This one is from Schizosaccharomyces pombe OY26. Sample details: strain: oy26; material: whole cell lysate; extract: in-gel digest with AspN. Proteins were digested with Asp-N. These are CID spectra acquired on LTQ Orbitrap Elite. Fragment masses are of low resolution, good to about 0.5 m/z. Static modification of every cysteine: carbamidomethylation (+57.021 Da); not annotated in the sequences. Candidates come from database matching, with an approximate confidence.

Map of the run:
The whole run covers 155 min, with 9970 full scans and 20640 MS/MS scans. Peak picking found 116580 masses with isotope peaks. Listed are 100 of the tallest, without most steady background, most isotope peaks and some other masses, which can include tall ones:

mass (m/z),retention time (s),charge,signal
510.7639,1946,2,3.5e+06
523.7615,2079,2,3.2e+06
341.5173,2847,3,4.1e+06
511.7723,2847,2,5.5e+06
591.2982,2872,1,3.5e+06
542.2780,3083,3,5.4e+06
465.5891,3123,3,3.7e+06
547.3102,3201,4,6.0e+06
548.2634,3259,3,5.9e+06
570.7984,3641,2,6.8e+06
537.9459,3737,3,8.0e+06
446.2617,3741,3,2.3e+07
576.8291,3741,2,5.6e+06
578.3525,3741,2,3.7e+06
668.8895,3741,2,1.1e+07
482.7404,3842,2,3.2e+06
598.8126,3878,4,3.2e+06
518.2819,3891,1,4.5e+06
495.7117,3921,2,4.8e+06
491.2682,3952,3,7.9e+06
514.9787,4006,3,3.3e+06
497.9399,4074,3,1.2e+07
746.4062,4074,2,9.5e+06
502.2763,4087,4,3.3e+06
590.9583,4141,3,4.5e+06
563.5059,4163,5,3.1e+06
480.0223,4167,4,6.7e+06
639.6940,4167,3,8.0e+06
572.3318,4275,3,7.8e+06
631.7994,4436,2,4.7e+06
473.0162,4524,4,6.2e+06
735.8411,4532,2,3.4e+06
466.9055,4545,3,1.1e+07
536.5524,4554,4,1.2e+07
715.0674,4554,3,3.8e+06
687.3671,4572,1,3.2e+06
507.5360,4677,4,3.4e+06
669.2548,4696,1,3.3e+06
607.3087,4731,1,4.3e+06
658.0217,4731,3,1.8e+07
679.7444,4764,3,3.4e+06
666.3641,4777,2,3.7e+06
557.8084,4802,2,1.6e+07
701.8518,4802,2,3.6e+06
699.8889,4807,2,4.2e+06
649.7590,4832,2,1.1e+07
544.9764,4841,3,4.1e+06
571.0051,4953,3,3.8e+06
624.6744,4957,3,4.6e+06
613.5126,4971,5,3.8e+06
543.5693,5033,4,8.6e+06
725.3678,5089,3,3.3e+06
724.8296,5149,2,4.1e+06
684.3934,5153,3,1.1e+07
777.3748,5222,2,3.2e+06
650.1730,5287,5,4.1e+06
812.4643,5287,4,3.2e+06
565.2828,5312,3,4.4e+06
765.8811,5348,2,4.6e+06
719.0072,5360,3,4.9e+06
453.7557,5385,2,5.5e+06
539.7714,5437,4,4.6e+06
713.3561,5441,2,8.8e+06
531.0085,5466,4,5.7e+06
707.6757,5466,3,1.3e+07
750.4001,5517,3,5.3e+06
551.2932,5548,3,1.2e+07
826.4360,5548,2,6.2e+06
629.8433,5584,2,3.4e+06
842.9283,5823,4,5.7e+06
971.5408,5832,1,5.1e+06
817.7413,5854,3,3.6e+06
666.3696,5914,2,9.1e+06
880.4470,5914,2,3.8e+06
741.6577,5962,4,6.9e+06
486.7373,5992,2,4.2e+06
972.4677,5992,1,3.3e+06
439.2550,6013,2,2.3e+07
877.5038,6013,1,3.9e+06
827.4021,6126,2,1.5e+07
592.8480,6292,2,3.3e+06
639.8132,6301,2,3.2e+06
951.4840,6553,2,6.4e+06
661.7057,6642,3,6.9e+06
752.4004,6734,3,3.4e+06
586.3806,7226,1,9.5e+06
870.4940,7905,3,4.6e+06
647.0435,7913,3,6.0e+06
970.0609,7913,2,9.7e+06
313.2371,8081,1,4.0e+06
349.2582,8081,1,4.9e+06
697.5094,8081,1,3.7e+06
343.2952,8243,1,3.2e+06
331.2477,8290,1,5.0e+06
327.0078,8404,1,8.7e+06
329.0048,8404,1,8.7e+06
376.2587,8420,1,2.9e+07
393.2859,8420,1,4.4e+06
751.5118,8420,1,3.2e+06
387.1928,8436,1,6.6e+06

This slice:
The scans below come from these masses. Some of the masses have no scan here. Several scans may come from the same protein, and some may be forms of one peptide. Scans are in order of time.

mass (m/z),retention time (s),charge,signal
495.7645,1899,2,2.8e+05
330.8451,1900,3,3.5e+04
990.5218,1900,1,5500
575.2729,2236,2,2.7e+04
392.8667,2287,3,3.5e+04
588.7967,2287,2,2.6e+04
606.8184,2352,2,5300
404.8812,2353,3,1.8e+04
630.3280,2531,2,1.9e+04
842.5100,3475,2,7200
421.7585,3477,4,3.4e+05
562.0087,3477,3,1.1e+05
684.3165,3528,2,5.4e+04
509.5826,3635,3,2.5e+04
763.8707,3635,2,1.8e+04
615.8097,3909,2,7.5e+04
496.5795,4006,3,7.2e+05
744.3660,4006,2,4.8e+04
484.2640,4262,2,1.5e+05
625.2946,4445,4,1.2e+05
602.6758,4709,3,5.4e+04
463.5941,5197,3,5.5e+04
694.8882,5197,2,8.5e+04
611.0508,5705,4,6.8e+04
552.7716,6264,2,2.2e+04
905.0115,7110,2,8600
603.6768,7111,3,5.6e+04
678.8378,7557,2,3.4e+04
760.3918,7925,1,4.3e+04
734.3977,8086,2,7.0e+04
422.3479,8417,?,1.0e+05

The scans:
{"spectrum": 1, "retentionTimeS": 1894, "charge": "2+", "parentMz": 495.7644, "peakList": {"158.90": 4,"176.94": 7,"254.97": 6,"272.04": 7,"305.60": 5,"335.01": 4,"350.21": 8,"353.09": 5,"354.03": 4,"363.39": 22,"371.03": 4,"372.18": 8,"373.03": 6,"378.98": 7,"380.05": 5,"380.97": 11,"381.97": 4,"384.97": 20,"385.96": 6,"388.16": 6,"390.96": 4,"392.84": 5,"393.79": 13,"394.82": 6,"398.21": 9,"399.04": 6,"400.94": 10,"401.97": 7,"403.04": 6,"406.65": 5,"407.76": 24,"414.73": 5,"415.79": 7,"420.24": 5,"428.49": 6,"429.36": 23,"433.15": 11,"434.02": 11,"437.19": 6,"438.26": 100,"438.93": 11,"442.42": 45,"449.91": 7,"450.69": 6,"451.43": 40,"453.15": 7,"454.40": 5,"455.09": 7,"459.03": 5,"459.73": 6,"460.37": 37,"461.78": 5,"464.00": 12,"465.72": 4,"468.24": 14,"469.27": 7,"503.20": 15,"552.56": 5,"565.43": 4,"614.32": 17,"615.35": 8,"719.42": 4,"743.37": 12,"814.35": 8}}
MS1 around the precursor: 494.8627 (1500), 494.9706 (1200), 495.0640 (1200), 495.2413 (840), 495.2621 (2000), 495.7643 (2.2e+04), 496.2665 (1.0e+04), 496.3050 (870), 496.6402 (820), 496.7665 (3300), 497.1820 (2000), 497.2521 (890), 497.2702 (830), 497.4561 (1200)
Top candidate: DRITKEASA
How sure: 0.99
Explained peaks: y2 176.94, b2-17 254.97, b2 272.04, b6^2 372.18, b3 384.97, b3 13C 385.96, b7^2 407.76, y8-18^2 429.36, y8^2 438.26, b8-18^2 442.42, b8^2 451.43, b4-18 468.24, b5 614.32, b5 13C 615.35, y7 719.42, b6 743.37, b7 814.35

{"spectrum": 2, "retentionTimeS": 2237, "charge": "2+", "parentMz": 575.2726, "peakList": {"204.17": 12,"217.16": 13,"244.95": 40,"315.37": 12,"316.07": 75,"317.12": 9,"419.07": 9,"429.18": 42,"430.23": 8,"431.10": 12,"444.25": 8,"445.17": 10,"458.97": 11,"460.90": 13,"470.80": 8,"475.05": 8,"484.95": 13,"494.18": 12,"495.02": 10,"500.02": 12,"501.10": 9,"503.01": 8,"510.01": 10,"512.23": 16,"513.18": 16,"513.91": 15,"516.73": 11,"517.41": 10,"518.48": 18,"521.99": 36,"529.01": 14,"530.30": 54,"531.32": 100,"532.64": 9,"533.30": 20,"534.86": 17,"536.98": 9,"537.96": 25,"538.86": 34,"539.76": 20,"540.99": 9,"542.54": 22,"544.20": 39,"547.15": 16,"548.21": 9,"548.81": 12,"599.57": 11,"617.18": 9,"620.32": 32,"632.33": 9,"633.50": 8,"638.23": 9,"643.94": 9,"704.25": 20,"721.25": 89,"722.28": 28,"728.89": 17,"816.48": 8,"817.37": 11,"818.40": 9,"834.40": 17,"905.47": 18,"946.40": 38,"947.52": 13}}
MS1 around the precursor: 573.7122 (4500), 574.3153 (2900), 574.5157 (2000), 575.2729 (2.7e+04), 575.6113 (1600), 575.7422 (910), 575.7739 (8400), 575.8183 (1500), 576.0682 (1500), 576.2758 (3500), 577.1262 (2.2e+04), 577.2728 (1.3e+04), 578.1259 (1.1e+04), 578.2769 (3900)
Top candidate: DEALTSNSKNA
How sure: 0.99
Explained peaks: y2 204.17, b2 244.95, b3 316.07, y4 419.07, b4 429.18, b4 13C 430.23, b5-18 512.23, b5 530.30, y5 533.30, b6 617.18, y6 620.32, y7-17 704.25, y7 721.25, y7 13C 722.28, y8-17 817.37, y8 834.40, y9 905.47, b9 946.40, b9 13C 947.52

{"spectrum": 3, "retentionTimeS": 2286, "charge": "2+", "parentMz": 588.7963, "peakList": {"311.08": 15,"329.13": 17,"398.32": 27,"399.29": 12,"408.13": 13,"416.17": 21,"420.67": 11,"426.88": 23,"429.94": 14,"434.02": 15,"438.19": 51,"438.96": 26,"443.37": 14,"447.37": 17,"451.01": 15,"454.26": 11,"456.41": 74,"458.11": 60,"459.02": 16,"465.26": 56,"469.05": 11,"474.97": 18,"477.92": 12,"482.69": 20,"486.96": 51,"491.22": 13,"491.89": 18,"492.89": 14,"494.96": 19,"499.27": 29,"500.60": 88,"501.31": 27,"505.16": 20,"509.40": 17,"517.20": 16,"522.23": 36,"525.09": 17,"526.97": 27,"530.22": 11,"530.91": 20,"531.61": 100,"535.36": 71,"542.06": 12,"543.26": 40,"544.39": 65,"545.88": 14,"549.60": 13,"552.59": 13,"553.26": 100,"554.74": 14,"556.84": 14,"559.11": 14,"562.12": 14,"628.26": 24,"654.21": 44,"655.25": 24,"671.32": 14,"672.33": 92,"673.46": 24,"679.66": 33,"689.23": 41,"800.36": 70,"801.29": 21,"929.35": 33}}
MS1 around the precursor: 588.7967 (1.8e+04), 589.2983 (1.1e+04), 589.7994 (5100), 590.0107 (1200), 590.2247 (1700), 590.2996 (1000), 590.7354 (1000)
Compared with scan 1, the neutral mass is about 186.06 Da heavier. The peaks in common include that scan's y8^2. Moved by the same mass, divided by the ion's charge: that scan's b2 to 458.11 (b4 here), b5 to 800.36 (b7 here), b6 to 929.35 (b8 here), b6^2 to 465.26 (b8^2 here), b8^2 to 544.39 (b10^2 here).
Top candidate: DADRITKEASA
How sure: 0.99
Explained peaks: y8^2 438.19, b4 458.11, b4 13C 459.02, b8^2 465.26, y5 505.16, y10^2 531.61, b10^2 544.39, b6-18 654.21, b6 672.33, b6 13C 673.46, b7 800.36, b7 13C 801.29, b8 929.35

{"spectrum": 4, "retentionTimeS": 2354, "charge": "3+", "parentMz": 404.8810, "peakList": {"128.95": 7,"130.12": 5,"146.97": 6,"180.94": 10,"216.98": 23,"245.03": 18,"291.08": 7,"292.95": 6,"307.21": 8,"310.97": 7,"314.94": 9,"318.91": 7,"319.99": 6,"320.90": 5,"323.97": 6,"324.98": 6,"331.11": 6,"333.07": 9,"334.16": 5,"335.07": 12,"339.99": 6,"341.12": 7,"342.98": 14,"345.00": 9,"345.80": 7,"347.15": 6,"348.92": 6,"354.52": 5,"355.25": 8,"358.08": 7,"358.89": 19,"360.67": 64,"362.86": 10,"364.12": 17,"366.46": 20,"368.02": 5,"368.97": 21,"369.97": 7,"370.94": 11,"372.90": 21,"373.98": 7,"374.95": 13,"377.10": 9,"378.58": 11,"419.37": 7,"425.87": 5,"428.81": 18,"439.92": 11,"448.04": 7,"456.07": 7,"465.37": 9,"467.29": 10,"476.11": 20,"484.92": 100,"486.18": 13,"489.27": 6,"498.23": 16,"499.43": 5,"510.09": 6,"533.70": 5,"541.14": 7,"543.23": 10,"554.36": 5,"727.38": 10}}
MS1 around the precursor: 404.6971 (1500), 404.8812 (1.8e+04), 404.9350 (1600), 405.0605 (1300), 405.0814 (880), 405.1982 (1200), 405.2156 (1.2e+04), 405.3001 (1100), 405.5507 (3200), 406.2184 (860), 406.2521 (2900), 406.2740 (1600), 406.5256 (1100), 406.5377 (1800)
Top candidate: DELKTKYGMK
How sure: 0.99
Explained peaks: a2 216.98, b2 245.03, y3 335.07, b3 358.08, y9-18^3 360.67, y6^2 364.12, b7^2 439.92, y8^2 484.92, b4 486.18, y4 498.23, y4 13C 499.43, b9^2 533.70, y6 727.38

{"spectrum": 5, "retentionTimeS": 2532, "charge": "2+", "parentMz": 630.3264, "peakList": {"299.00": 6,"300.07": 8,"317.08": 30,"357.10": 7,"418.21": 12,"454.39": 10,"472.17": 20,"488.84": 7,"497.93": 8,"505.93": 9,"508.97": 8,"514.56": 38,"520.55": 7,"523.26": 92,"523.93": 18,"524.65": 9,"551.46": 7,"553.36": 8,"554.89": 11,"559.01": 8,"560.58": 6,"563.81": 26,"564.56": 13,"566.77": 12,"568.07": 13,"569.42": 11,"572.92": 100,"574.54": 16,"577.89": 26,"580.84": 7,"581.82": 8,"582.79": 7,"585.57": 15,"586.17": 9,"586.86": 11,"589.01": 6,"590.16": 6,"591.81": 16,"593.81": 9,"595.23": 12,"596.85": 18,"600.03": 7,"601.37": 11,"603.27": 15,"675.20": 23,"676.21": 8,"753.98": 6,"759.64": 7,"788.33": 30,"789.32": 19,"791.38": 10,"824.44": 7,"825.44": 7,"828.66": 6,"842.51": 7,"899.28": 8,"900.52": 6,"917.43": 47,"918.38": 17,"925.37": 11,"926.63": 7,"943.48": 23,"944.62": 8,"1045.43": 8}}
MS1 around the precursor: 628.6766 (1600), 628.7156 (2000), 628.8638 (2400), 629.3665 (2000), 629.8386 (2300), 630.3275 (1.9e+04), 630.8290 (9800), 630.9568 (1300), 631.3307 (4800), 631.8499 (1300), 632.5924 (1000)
Top candidate: DVKELKETPNS
How sure: 0.99
Explained peaks: y3-18 299.00, y3-17 300.07, y3 317.08, y4 418.21, b4 472.17, y9^2 523.26, y10^2 572.92, b10^2 577.89, y6 675.20, y6 13C 676.21, y7 788.33, y7 13C 789.32, b7-18 824.44, b7 842.51, y8 917.43, y8 13C 918.38, b8-18 925.37, b8 943.48, b8 13C 944.62, y9 1045.43

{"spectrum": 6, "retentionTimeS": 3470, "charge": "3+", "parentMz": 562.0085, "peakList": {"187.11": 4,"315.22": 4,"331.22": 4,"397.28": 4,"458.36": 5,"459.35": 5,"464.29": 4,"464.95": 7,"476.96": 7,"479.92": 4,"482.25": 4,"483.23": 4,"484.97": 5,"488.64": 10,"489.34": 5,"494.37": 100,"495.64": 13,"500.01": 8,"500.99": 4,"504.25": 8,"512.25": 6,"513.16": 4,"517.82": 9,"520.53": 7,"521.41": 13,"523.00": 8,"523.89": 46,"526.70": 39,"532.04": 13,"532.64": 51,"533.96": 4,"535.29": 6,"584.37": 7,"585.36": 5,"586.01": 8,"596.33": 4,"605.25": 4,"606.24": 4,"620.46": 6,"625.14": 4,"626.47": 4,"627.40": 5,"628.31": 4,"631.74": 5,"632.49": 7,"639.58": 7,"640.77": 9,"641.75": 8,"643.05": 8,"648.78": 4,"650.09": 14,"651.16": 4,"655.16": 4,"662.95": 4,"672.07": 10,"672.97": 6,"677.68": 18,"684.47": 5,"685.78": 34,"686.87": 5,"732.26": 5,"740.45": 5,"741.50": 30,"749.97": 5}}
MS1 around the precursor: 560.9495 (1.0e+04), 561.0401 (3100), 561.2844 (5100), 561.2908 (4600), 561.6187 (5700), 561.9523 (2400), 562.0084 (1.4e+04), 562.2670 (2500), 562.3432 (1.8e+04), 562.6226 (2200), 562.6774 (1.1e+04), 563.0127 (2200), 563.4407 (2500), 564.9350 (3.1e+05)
Top candidate: DAQAKELTVRIKKLA
How sure: 0.99
Explained peaks: b2 187.11, b3 315.22, y3 331.22, y13^3 500.01, y9^2 521.41, y14^3 523.89, b14^3 532.64, y11^2 650.09, b12^2 677.68, y12^2 685.78, b13^2 741.50

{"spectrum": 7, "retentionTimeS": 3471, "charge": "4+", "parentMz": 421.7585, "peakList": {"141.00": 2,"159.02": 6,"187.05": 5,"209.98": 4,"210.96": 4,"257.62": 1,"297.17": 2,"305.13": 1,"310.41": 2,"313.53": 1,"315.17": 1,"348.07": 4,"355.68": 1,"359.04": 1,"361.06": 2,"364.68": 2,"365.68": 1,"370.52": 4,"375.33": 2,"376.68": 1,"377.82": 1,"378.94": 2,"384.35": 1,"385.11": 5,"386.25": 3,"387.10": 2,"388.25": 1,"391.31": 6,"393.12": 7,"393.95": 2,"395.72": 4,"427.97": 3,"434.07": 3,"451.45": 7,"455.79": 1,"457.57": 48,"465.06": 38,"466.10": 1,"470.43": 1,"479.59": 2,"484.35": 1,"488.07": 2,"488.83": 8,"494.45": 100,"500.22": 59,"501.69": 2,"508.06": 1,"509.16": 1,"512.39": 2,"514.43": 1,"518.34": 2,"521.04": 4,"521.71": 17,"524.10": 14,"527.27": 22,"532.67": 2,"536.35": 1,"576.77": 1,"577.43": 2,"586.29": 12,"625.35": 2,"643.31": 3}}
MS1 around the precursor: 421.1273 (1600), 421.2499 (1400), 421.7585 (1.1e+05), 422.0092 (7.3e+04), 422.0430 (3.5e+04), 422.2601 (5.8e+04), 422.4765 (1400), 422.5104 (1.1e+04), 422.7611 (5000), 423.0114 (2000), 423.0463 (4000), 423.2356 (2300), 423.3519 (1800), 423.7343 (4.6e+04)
The same neutral mass as scan 6, in a different charge state and at about the same time. Recurring here: scan 6's b2, y9^2, y13^3 and y14^3.
Top candidate: DAQAKELTVRIKKLA
How sure: 0.99
Explained peaks: a2 159.02, b2 187.05, b7^2 378.94, y12^3 457.57, y8^2 465.06, y13^3 500.22, y9^2 521.71, y14^3 524.10, y10^2 586.29, b6 643.31

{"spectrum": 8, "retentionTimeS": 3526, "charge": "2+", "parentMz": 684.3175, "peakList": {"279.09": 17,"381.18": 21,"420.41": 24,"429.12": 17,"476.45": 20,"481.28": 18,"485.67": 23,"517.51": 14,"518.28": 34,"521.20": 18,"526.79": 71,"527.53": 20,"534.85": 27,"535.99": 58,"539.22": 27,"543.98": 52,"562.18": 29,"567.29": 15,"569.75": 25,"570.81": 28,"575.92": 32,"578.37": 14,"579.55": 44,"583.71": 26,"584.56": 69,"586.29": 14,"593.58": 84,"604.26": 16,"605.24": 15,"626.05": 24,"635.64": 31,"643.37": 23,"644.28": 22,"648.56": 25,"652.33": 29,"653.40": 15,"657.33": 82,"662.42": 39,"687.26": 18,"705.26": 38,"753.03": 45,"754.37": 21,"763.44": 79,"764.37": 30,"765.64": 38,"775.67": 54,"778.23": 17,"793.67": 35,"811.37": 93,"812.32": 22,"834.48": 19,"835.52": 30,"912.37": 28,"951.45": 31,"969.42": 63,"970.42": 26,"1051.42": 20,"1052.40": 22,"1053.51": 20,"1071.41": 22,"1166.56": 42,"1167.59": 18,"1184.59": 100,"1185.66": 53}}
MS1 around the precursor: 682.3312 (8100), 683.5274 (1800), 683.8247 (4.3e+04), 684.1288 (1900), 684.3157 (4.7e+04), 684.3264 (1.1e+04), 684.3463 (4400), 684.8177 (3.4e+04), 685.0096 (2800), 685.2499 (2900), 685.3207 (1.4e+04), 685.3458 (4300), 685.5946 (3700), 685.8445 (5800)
Top candidate: DTVGCATPRQVY via the M+1 peak
How sure: 0.85
Explained peaks: b10^2 543.98, y10^2 575.92, b6-18 586.29, b6 604.26, y5 662.42, b7-18 687.26, b7 705.26, y6 763.44, y6 13C 764.37, y7 834.48, y9 1051.42

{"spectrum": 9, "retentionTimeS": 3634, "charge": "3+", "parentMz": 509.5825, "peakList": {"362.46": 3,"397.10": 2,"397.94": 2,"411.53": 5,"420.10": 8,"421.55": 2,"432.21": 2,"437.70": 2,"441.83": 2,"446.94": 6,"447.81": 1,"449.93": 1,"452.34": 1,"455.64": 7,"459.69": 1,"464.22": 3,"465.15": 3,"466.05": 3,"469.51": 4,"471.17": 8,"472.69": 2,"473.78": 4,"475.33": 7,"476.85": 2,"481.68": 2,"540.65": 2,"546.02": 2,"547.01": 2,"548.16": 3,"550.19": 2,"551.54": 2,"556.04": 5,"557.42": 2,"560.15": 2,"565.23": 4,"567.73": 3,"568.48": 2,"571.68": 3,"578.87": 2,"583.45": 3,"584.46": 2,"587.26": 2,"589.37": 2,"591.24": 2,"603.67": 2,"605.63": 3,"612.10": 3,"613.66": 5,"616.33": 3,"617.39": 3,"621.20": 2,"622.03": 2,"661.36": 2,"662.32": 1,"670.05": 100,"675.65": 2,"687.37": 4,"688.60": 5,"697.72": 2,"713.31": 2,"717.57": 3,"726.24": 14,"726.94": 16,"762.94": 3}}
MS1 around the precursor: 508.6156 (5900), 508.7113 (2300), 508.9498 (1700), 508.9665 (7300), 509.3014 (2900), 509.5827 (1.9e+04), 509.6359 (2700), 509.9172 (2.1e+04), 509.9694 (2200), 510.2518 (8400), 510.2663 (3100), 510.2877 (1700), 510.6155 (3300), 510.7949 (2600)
Top candidate: DEETKHQVLEEIG
How sure: 0.85
Explained peaks: b11^2 670.05, b12^2 726.24

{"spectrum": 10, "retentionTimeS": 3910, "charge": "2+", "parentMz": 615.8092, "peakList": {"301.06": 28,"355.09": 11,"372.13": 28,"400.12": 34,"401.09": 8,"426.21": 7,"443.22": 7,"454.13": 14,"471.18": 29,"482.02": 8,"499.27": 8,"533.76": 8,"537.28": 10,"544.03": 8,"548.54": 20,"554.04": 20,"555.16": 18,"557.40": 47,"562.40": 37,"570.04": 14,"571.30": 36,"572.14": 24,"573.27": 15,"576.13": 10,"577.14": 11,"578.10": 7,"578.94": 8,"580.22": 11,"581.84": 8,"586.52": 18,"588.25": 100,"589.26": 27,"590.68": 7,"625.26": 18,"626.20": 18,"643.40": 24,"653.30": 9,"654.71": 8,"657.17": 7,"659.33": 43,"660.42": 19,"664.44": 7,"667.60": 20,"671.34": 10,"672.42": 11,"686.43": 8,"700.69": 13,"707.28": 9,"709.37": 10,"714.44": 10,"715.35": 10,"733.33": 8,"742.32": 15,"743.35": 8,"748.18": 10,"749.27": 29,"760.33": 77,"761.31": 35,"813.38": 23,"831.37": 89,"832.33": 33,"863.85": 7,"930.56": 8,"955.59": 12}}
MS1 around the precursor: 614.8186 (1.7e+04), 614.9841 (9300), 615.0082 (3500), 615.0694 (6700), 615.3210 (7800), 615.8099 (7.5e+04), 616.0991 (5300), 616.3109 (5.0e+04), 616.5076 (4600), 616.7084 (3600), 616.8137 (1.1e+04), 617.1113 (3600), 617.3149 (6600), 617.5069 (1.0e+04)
Top candidate: DANVATAPKSWA
How sure: 0.99
Explained peaks: b3 301.06, a4 372.13, b4 400.12, b4 13C 401.09, a5 443.22, b5-17 454.13, b5 471.18, b11^2 or y5-17 571.30, y5 588.25, y5 13C 589.26, b7-18 625.26, b7 643.40, y6 659.33, y6 13C 660.42, y7-18 742.32, y7 760.33, y7 13C 761.31, y8-18 813.38, y8 831.37, y8 13C 832.33, y9 930.56

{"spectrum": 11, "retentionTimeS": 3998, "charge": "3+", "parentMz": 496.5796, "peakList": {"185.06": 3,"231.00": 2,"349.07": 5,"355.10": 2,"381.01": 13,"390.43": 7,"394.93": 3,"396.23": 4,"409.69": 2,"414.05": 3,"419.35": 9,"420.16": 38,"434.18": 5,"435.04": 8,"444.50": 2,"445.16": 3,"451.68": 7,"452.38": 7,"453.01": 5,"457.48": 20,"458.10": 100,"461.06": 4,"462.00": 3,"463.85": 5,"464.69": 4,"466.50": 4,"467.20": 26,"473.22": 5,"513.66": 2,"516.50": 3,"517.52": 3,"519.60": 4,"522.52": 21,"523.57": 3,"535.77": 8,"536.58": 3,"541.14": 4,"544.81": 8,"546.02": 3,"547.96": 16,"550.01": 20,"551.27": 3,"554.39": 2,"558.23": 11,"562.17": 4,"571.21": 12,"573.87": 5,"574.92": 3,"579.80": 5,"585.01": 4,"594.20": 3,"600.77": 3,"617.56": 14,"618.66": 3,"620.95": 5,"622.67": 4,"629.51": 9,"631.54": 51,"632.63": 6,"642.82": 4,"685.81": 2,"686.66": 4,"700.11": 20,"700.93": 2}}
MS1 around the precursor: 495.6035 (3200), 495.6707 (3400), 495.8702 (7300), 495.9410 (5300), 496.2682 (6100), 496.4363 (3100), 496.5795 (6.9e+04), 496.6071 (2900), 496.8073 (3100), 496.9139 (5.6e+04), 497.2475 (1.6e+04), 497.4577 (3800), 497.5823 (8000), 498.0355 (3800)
Top candidate: DDVDRVLREYHA
How sure: 0.99
Explained peaks: b2 231.00, y10^3 420.16, b4 445.16, b11^3 467.20, y8^2 522.52, b9^2 550.01, y10^2 629.51, b10^2 631.54, b11^2 700.11

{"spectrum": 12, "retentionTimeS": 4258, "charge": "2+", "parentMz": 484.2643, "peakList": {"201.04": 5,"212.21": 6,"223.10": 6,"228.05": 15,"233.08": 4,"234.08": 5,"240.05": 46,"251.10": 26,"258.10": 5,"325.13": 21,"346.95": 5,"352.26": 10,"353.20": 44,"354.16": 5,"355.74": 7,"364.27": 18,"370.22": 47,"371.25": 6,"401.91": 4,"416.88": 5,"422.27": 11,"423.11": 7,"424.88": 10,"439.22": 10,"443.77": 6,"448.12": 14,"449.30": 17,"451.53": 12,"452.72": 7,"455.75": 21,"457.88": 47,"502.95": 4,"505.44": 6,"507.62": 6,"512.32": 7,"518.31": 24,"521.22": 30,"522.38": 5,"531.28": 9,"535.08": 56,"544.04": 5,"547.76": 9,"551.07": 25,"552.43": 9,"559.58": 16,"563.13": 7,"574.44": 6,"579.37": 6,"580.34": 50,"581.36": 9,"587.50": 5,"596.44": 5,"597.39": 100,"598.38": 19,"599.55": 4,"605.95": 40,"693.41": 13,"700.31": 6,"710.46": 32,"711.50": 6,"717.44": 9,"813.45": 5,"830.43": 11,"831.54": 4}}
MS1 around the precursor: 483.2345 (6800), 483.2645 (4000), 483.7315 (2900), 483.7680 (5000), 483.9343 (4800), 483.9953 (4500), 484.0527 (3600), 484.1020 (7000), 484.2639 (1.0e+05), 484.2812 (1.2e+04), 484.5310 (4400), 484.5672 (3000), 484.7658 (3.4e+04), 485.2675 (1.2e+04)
Top candidate: EQLNLHLT
How sure: 0.99
Explained peaks: y2 233.08, b2-18 240.05, b2 258.10, y3-18 352.26, b3-18 353.20, y3 370.22, b7^2 424.88, y5-18 579.37, b5-18 or y5-17 580.34, y5 597.39, y6-17 693.41, y6 710.46, y6 13C 711.50, b6-18 717.44, b7-18 830.43

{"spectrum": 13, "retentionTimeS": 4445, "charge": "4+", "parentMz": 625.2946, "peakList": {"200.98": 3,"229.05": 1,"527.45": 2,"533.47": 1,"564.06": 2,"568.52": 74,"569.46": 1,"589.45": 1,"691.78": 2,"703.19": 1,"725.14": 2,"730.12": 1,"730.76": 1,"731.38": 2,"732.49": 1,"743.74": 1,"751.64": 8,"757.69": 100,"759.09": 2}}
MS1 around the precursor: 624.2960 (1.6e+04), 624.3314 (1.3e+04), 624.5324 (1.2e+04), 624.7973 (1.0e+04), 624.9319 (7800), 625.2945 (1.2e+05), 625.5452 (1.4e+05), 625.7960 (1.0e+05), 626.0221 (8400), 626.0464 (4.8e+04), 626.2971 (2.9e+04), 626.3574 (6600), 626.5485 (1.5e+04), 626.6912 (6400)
Top candidate: no confident match

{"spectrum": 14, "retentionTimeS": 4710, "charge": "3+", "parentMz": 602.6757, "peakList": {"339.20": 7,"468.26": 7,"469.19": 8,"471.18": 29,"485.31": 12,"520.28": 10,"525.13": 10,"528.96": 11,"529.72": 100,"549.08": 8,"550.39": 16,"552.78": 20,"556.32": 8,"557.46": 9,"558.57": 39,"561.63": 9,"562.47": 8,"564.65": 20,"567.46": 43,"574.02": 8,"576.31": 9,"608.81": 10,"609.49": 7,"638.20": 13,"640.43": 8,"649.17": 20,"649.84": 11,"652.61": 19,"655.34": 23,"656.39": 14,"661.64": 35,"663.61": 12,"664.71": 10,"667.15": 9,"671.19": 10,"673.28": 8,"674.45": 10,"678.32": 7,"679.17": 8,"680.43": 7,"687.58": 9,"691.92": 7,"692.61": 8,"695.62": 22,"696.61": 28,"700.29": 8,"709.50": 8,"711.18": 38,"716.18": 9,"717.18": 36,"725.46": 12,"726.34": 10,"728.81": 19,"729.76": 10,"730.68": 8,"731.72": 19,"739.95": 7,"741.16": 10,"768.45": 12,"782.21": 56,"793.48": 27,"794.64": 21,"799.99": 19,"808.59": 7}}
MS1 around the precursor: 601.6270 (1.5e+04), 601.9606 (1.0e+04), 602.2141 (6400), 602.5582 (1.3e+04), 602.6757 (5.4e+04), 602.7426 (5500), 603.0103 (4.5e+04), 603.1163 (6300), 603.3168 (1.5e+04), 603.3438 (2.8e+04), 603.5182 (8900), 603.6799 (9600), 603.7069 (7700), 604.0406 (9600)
Top candidate: DKLQPLLETIGKHNLS
How sure: 0.99
Explained peaks: b3-18 339.20, b4-17 468.26, b4 485.31, y10^2 556.32, b10-18^2 567.46, b10^2 576.31, y6 655.34, y12^2 661.64, b6-17 678.32, y13^2 725.46, y7 768.45, y14^2 782.21, b7 808.59

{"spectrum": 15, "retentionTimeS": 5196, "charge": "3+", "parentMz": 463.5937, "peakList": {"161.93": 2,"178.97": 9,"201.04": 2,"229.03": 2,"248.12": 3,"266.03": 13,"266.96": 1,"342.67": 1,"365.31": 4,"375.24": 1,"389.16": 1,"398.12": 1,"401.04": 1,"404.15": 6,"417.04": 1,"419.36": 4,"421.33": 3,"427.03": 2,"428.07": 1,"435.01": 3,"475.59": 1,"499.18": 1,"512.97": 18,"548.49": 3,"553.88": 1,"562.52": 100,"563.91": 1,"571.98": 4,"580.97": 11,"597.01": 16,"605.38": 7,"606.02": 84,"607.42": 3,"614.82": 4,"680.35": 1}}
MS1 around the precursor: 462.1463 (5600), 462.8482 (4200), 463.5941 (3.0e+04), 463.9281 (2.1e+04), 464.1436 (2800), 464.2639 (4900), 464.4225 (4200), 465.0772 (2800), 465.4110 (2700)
Top candidate: DLIRTLRGVVSC
How sure: 0.99
Explained peaks: y1 178.97, y2-18 248.12, y2 266.03, y3 365.31, b7^2 435.01, b9^2 512.97, b10^2 562.52, y10-18^2 571.98, y10^2 580.97, b11-18^2 597.01, b11^2 606.02

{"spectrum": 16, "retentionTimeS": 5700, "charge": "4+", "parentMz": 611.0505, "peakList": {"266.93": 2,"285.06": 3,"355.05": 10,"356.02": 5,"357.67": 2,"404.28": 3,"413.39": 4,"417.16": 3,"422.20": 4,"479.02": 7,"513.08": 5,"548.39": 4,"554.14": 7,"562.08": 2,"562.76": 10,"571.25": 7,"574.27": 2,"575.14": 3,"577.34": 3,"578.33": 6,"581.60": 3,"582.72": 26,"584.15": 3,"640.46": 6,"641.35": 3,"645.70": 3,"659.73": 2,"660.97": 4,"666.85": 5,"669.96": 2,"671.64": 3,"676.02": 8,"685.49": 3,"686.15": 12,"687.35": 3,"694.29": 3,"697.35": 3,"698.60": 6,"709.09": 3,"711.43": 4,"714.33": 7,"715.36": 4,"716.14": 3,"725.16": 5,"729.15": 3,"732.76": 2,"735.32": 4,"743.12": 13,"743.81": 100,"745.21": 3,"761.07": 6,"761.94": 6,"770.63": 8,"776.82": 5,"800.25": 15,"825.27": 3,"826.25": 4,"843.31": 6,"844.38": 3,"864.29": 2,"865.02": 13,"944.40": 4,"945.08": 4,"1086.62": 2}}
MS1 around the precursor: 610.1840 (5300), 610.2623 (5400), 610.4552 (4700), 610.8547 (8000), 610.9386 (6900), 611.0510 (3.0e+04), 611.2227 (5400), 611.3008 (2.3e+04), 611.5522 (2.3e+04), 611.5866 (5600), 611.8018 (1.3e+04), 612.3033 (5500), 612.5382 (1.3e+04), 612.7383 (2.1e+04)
Top candidate: DLIRTLRGVVSCDIECHFHN
How sure: 0.99
Explained peaks: y3 417.16, y4 554.14, b10^2 562.76, y10^2 659.73, b12^2 686.15, y5 714.33, b13^2 743.81, b19^3 or y19-17^3 770.63, b14^2 800.25, y6-18 825.27, y6 843.31, y6 13C 844.38

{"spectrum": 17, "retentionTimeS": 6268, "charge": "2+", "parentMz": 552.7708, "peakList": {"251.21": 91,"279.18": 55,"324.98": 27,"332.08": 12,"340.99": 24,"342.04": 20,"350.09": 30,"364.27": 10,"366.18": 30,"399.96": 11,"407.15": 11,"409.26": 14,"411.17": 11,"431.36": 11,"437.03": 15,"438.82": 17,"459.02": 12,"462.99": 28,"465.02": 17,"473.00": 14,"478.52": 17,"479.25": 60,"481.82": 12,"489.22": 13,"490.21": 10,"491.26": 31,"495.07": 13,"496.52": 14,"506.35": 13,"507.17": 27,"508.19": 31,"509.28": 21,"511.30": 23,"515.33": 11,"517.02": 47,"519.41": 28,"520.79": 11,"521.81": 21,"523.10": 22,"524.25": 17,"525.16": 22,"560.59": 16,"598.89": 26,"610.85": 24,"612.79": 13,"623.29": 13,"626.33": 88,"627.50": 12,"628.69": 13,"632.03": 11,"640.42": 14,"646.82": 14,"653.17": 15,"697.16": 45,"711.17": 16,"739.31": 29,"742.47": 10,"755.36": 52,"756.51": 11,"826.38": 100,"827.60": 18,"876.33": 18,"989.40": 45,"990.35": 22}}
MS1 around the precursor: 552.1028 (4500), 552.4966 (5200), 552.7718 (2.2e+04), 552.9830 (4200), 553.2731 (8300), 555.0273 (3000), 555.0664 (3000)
Top candidate: DYAEFLHIP
How sure: 0.95
Explained peaks: a2 251.21, b2 279.18, b3-18 332.08, b3 350.09, y3 366.18, y4 479.25, y5 626.33, y5 13C 627.50, b6 739.31, y6 755.36, y6 13C 756.51, y7 826.38, b7 876.33, y8 or b8 989.40

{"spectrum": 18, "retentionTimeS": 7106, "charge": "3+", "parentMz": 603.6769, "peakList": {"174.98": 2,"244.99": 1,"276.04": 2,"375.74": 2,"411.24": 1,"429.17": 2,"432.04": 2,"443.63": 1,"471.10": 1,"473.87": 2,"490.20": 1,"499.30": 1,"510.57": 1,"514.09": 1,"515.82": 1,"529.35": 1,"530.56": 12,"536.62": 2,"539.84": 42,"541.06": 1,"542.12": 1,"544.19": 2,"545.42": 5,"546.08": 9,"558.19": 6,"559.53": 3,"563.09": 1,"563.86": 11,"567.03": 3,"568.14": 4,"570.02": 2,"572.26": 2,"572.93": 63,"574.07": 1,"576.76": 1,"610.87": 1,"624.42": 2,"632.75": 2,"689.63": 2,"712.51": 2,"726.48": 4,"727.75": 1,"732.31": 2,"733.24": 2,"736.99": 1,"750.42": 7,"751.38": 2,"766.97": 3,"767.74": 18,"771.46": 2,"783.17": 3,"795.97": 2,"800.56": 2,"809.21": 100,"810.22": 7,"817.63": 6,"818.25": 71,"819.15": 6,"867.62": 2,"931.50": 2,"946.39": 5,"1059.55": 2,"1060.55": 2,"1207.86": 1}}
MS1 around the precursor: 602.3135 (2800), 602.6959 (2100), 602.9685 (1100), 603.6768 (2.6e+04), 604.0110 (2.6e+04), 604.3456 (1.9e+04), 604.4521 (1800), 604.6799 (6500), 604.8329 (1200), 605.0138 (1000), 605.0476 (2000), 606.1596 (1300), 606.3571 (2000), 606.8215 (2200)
Top candidate: DELLKLYALFKQATVG
How sure: 0.99
Explained peaks: y7^2 375.74, b8^2 473.87, b9^2 530.56, b14^3 546.08, b15-18^3 572.93, y13^2 726.48, y7 750.42, y7 13C 751.38, b13^2 767.74, y14^2 783.17, b14-18^2 809.21, b14^2 818.25, b15^2 867.62, b8 946.39

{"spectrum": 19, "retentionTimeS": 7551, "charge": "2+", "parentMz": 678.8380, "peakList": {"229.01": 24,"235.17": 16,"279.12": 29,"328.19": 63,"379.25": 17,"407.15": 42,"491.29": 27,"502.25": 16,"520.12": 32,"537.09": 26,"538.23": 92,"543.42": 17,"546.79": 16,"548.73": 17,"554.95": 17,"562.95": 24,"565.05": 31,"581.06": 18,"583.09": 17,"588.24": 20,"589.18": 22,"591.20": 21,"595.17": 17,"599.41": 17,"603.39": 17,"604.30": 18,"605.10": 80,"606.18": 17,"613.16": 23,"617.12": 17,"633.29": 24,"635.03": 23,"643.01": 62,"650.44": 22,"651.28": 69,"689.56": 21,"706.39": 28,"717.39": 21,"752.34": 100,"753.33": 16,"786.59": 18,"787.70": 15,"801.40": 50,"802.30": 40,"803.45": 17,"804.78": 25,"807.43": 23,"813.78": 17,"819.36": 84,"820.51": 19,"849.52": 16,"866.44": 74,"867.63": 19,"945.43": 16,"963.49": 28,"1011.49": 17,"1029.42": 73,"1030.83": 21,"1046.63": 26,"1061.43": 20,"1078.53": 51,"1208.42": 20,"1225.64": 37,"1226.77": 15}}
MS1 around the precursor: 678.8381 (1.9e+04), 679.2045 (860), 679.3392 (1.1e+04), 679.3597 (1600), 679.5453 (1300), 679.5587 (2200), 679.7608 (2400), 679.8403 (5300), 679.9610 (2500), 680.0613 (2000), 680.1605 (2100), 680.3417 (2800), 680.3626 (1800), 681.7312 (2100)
Top candidate: DLVYNTIGSDFL
How sure: 0.99
Explained peaks: b2 229.01, y2 279.12, b3 328.19, b4 491.29, y5 538.23, b5-17 588.24, y6-18 633.29, y6 651.28, b6 706.39, y7 752.34, y7 13C 753.33, b7-18 801.40, b7 819.36, b7 13C 820.51, y8 866.44, y8 13C 867.63, b9-18 945.43, b9 963.49, y9-18 1011.49, y9 1029.42, b10-17 1061.43, b10 1078.53, b11 1225.64, b11 13C 1226.77

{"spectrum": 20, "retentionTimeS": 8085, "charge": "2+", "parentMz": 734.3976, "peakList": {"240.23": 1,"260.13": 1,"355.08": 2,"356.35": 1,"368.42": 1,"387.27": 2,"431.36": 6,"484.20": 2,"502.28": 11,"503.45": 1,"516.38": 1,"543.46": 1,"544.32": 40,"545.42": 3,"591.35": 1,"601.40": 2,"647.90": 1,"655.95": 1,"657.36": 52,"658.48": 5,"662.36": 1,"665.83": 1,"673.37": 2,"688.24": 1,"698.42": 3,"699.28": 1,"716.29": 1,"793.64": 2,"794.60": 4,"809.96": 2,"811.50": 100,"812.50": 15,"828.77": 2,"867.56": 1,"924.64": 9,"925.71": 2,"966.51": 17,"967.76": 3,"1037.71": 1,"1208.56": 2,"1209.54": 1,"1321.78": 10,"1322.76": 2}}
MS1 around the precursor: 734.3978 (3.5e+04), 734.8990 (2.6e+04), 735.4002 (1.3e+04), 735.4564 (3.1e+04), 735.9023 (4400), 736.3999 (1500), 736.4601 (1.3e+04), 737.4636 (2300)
Top candidate: [+42.0106]-MEQLIPLVNQLQ
How sure: 0.99
Explained peaks: b3 431.36, y4-18 484.20, y4 502.28, y4 13C 503.45, b4 544.32, b4 13C 545.42, y5 601.40, b5 657.36, b5 13C 658.48, y7-18 793.64, y7-17 794.60, y7 811.50, y7 13C 812.50, y8 924.64, y8 13C 925.71, b8 966.51, b11 1321.78, b11 13C 1322.76

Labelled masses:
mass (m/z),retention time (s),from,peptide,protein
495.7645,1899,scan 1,DRITKEASA,lys4
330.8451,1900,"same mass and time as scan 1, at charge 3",DRITKEASA,lys4
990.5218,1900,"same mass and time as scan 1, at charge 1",DRITKEASA,lys4
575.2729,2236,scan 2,DEALTSNSKNA,nxt3
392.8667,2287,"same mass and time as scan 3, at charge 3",DADRITKEASA,lys4
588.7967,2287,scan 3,DADRITKEASA,lys4
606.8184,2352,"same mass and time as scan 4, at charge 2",DELKTKYGMK,SPBC1539.06
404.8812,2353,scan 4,DELKTKYGMK,SPBC1539.06
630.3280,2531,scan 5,DVKELKETPNS,SPBC1539.06
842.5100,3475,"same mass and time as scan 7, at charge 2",DAQAKELTVRIKKLA,lys4
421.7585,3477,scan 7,DAQAKELTVRIKKLA,lys4
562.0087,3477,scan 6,DAQAKELTVRIKKLA,lys4
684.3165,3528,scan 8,DTVGCATPRQVY via the M+1 peak,lys4
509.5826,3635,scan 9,DEETKHQVLEEIG,SPCC663.15c
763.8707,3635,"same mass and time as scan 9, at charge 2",DEETKHQVLEEIG,SPCC663.15c
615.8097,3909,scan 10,DANVATAPKSWA,nxt3
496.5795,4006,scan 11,DDVDRVLREYHA,lys4
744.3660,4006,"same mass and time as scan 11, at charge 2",DDVDRVLREYHA,lys4
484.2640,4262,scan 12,EQLNLHLT,lys4
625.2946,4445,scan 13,no label,-
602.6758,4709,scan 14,DKLQPLLETIGKHNLS,SPCC663.15c
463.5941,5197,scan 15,DLIRTLRGVVSC,lys4
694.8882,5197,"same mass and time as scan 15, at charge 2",DLIRTLRGVVSC,lys4
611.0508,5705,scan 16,DLIRTLRGVVSCDIECHFHN,lys4
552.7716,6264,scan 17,DYAEFLHIP,dnm1
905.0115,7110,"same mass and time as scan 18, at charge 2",DELLKLYALFKQATVG,SPBC1539.06
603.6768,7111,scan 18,DELLKLYALFKQATVG,SPBC1539.06
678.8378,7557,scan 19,DLVYNTIGSDFL,dnm1
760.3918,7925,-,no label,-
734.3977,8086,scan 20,[+42.0106]-MEQLIPLVNQLQ,dnm1
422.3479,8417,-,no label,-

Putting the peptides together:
- Scans 1, 3, 6, 7, 8, 11, 12, 15 and 16: 8 peptides of Homocitrate synthase, mitochondrial (lys4, Q9Y823). These scans cover residues 196-227, 363-385, 393-404 and 408-418 of its 418 residues.
- Scans 2 and 10: 2 peptides of Putative G3BP-like protein (nxt3, O94260). These scans cover residues 236-246 and 253-264 of its 434 residues.
- Scans 4, 5 and 18: 3 peptides of Putative acyl-CoA-binding protein (SPBC1539.06, Q9Y7Z3). These scans cover residues 11-37 and 78-87 of its 87 residues.
- Scans 9 and 14: 2 peptides of Uncharacterized protein C663.15c (SPCC663.15c, O74521). These scans cover residues 74-89 and 573-585 of its 678 residues.
- Scans 17, 19 and 20: 3 peptides of Dynamin-related protein dnm1 (dnm1, Q09748). These scans cover residues 1-24 and 113-121 of its 781 residues.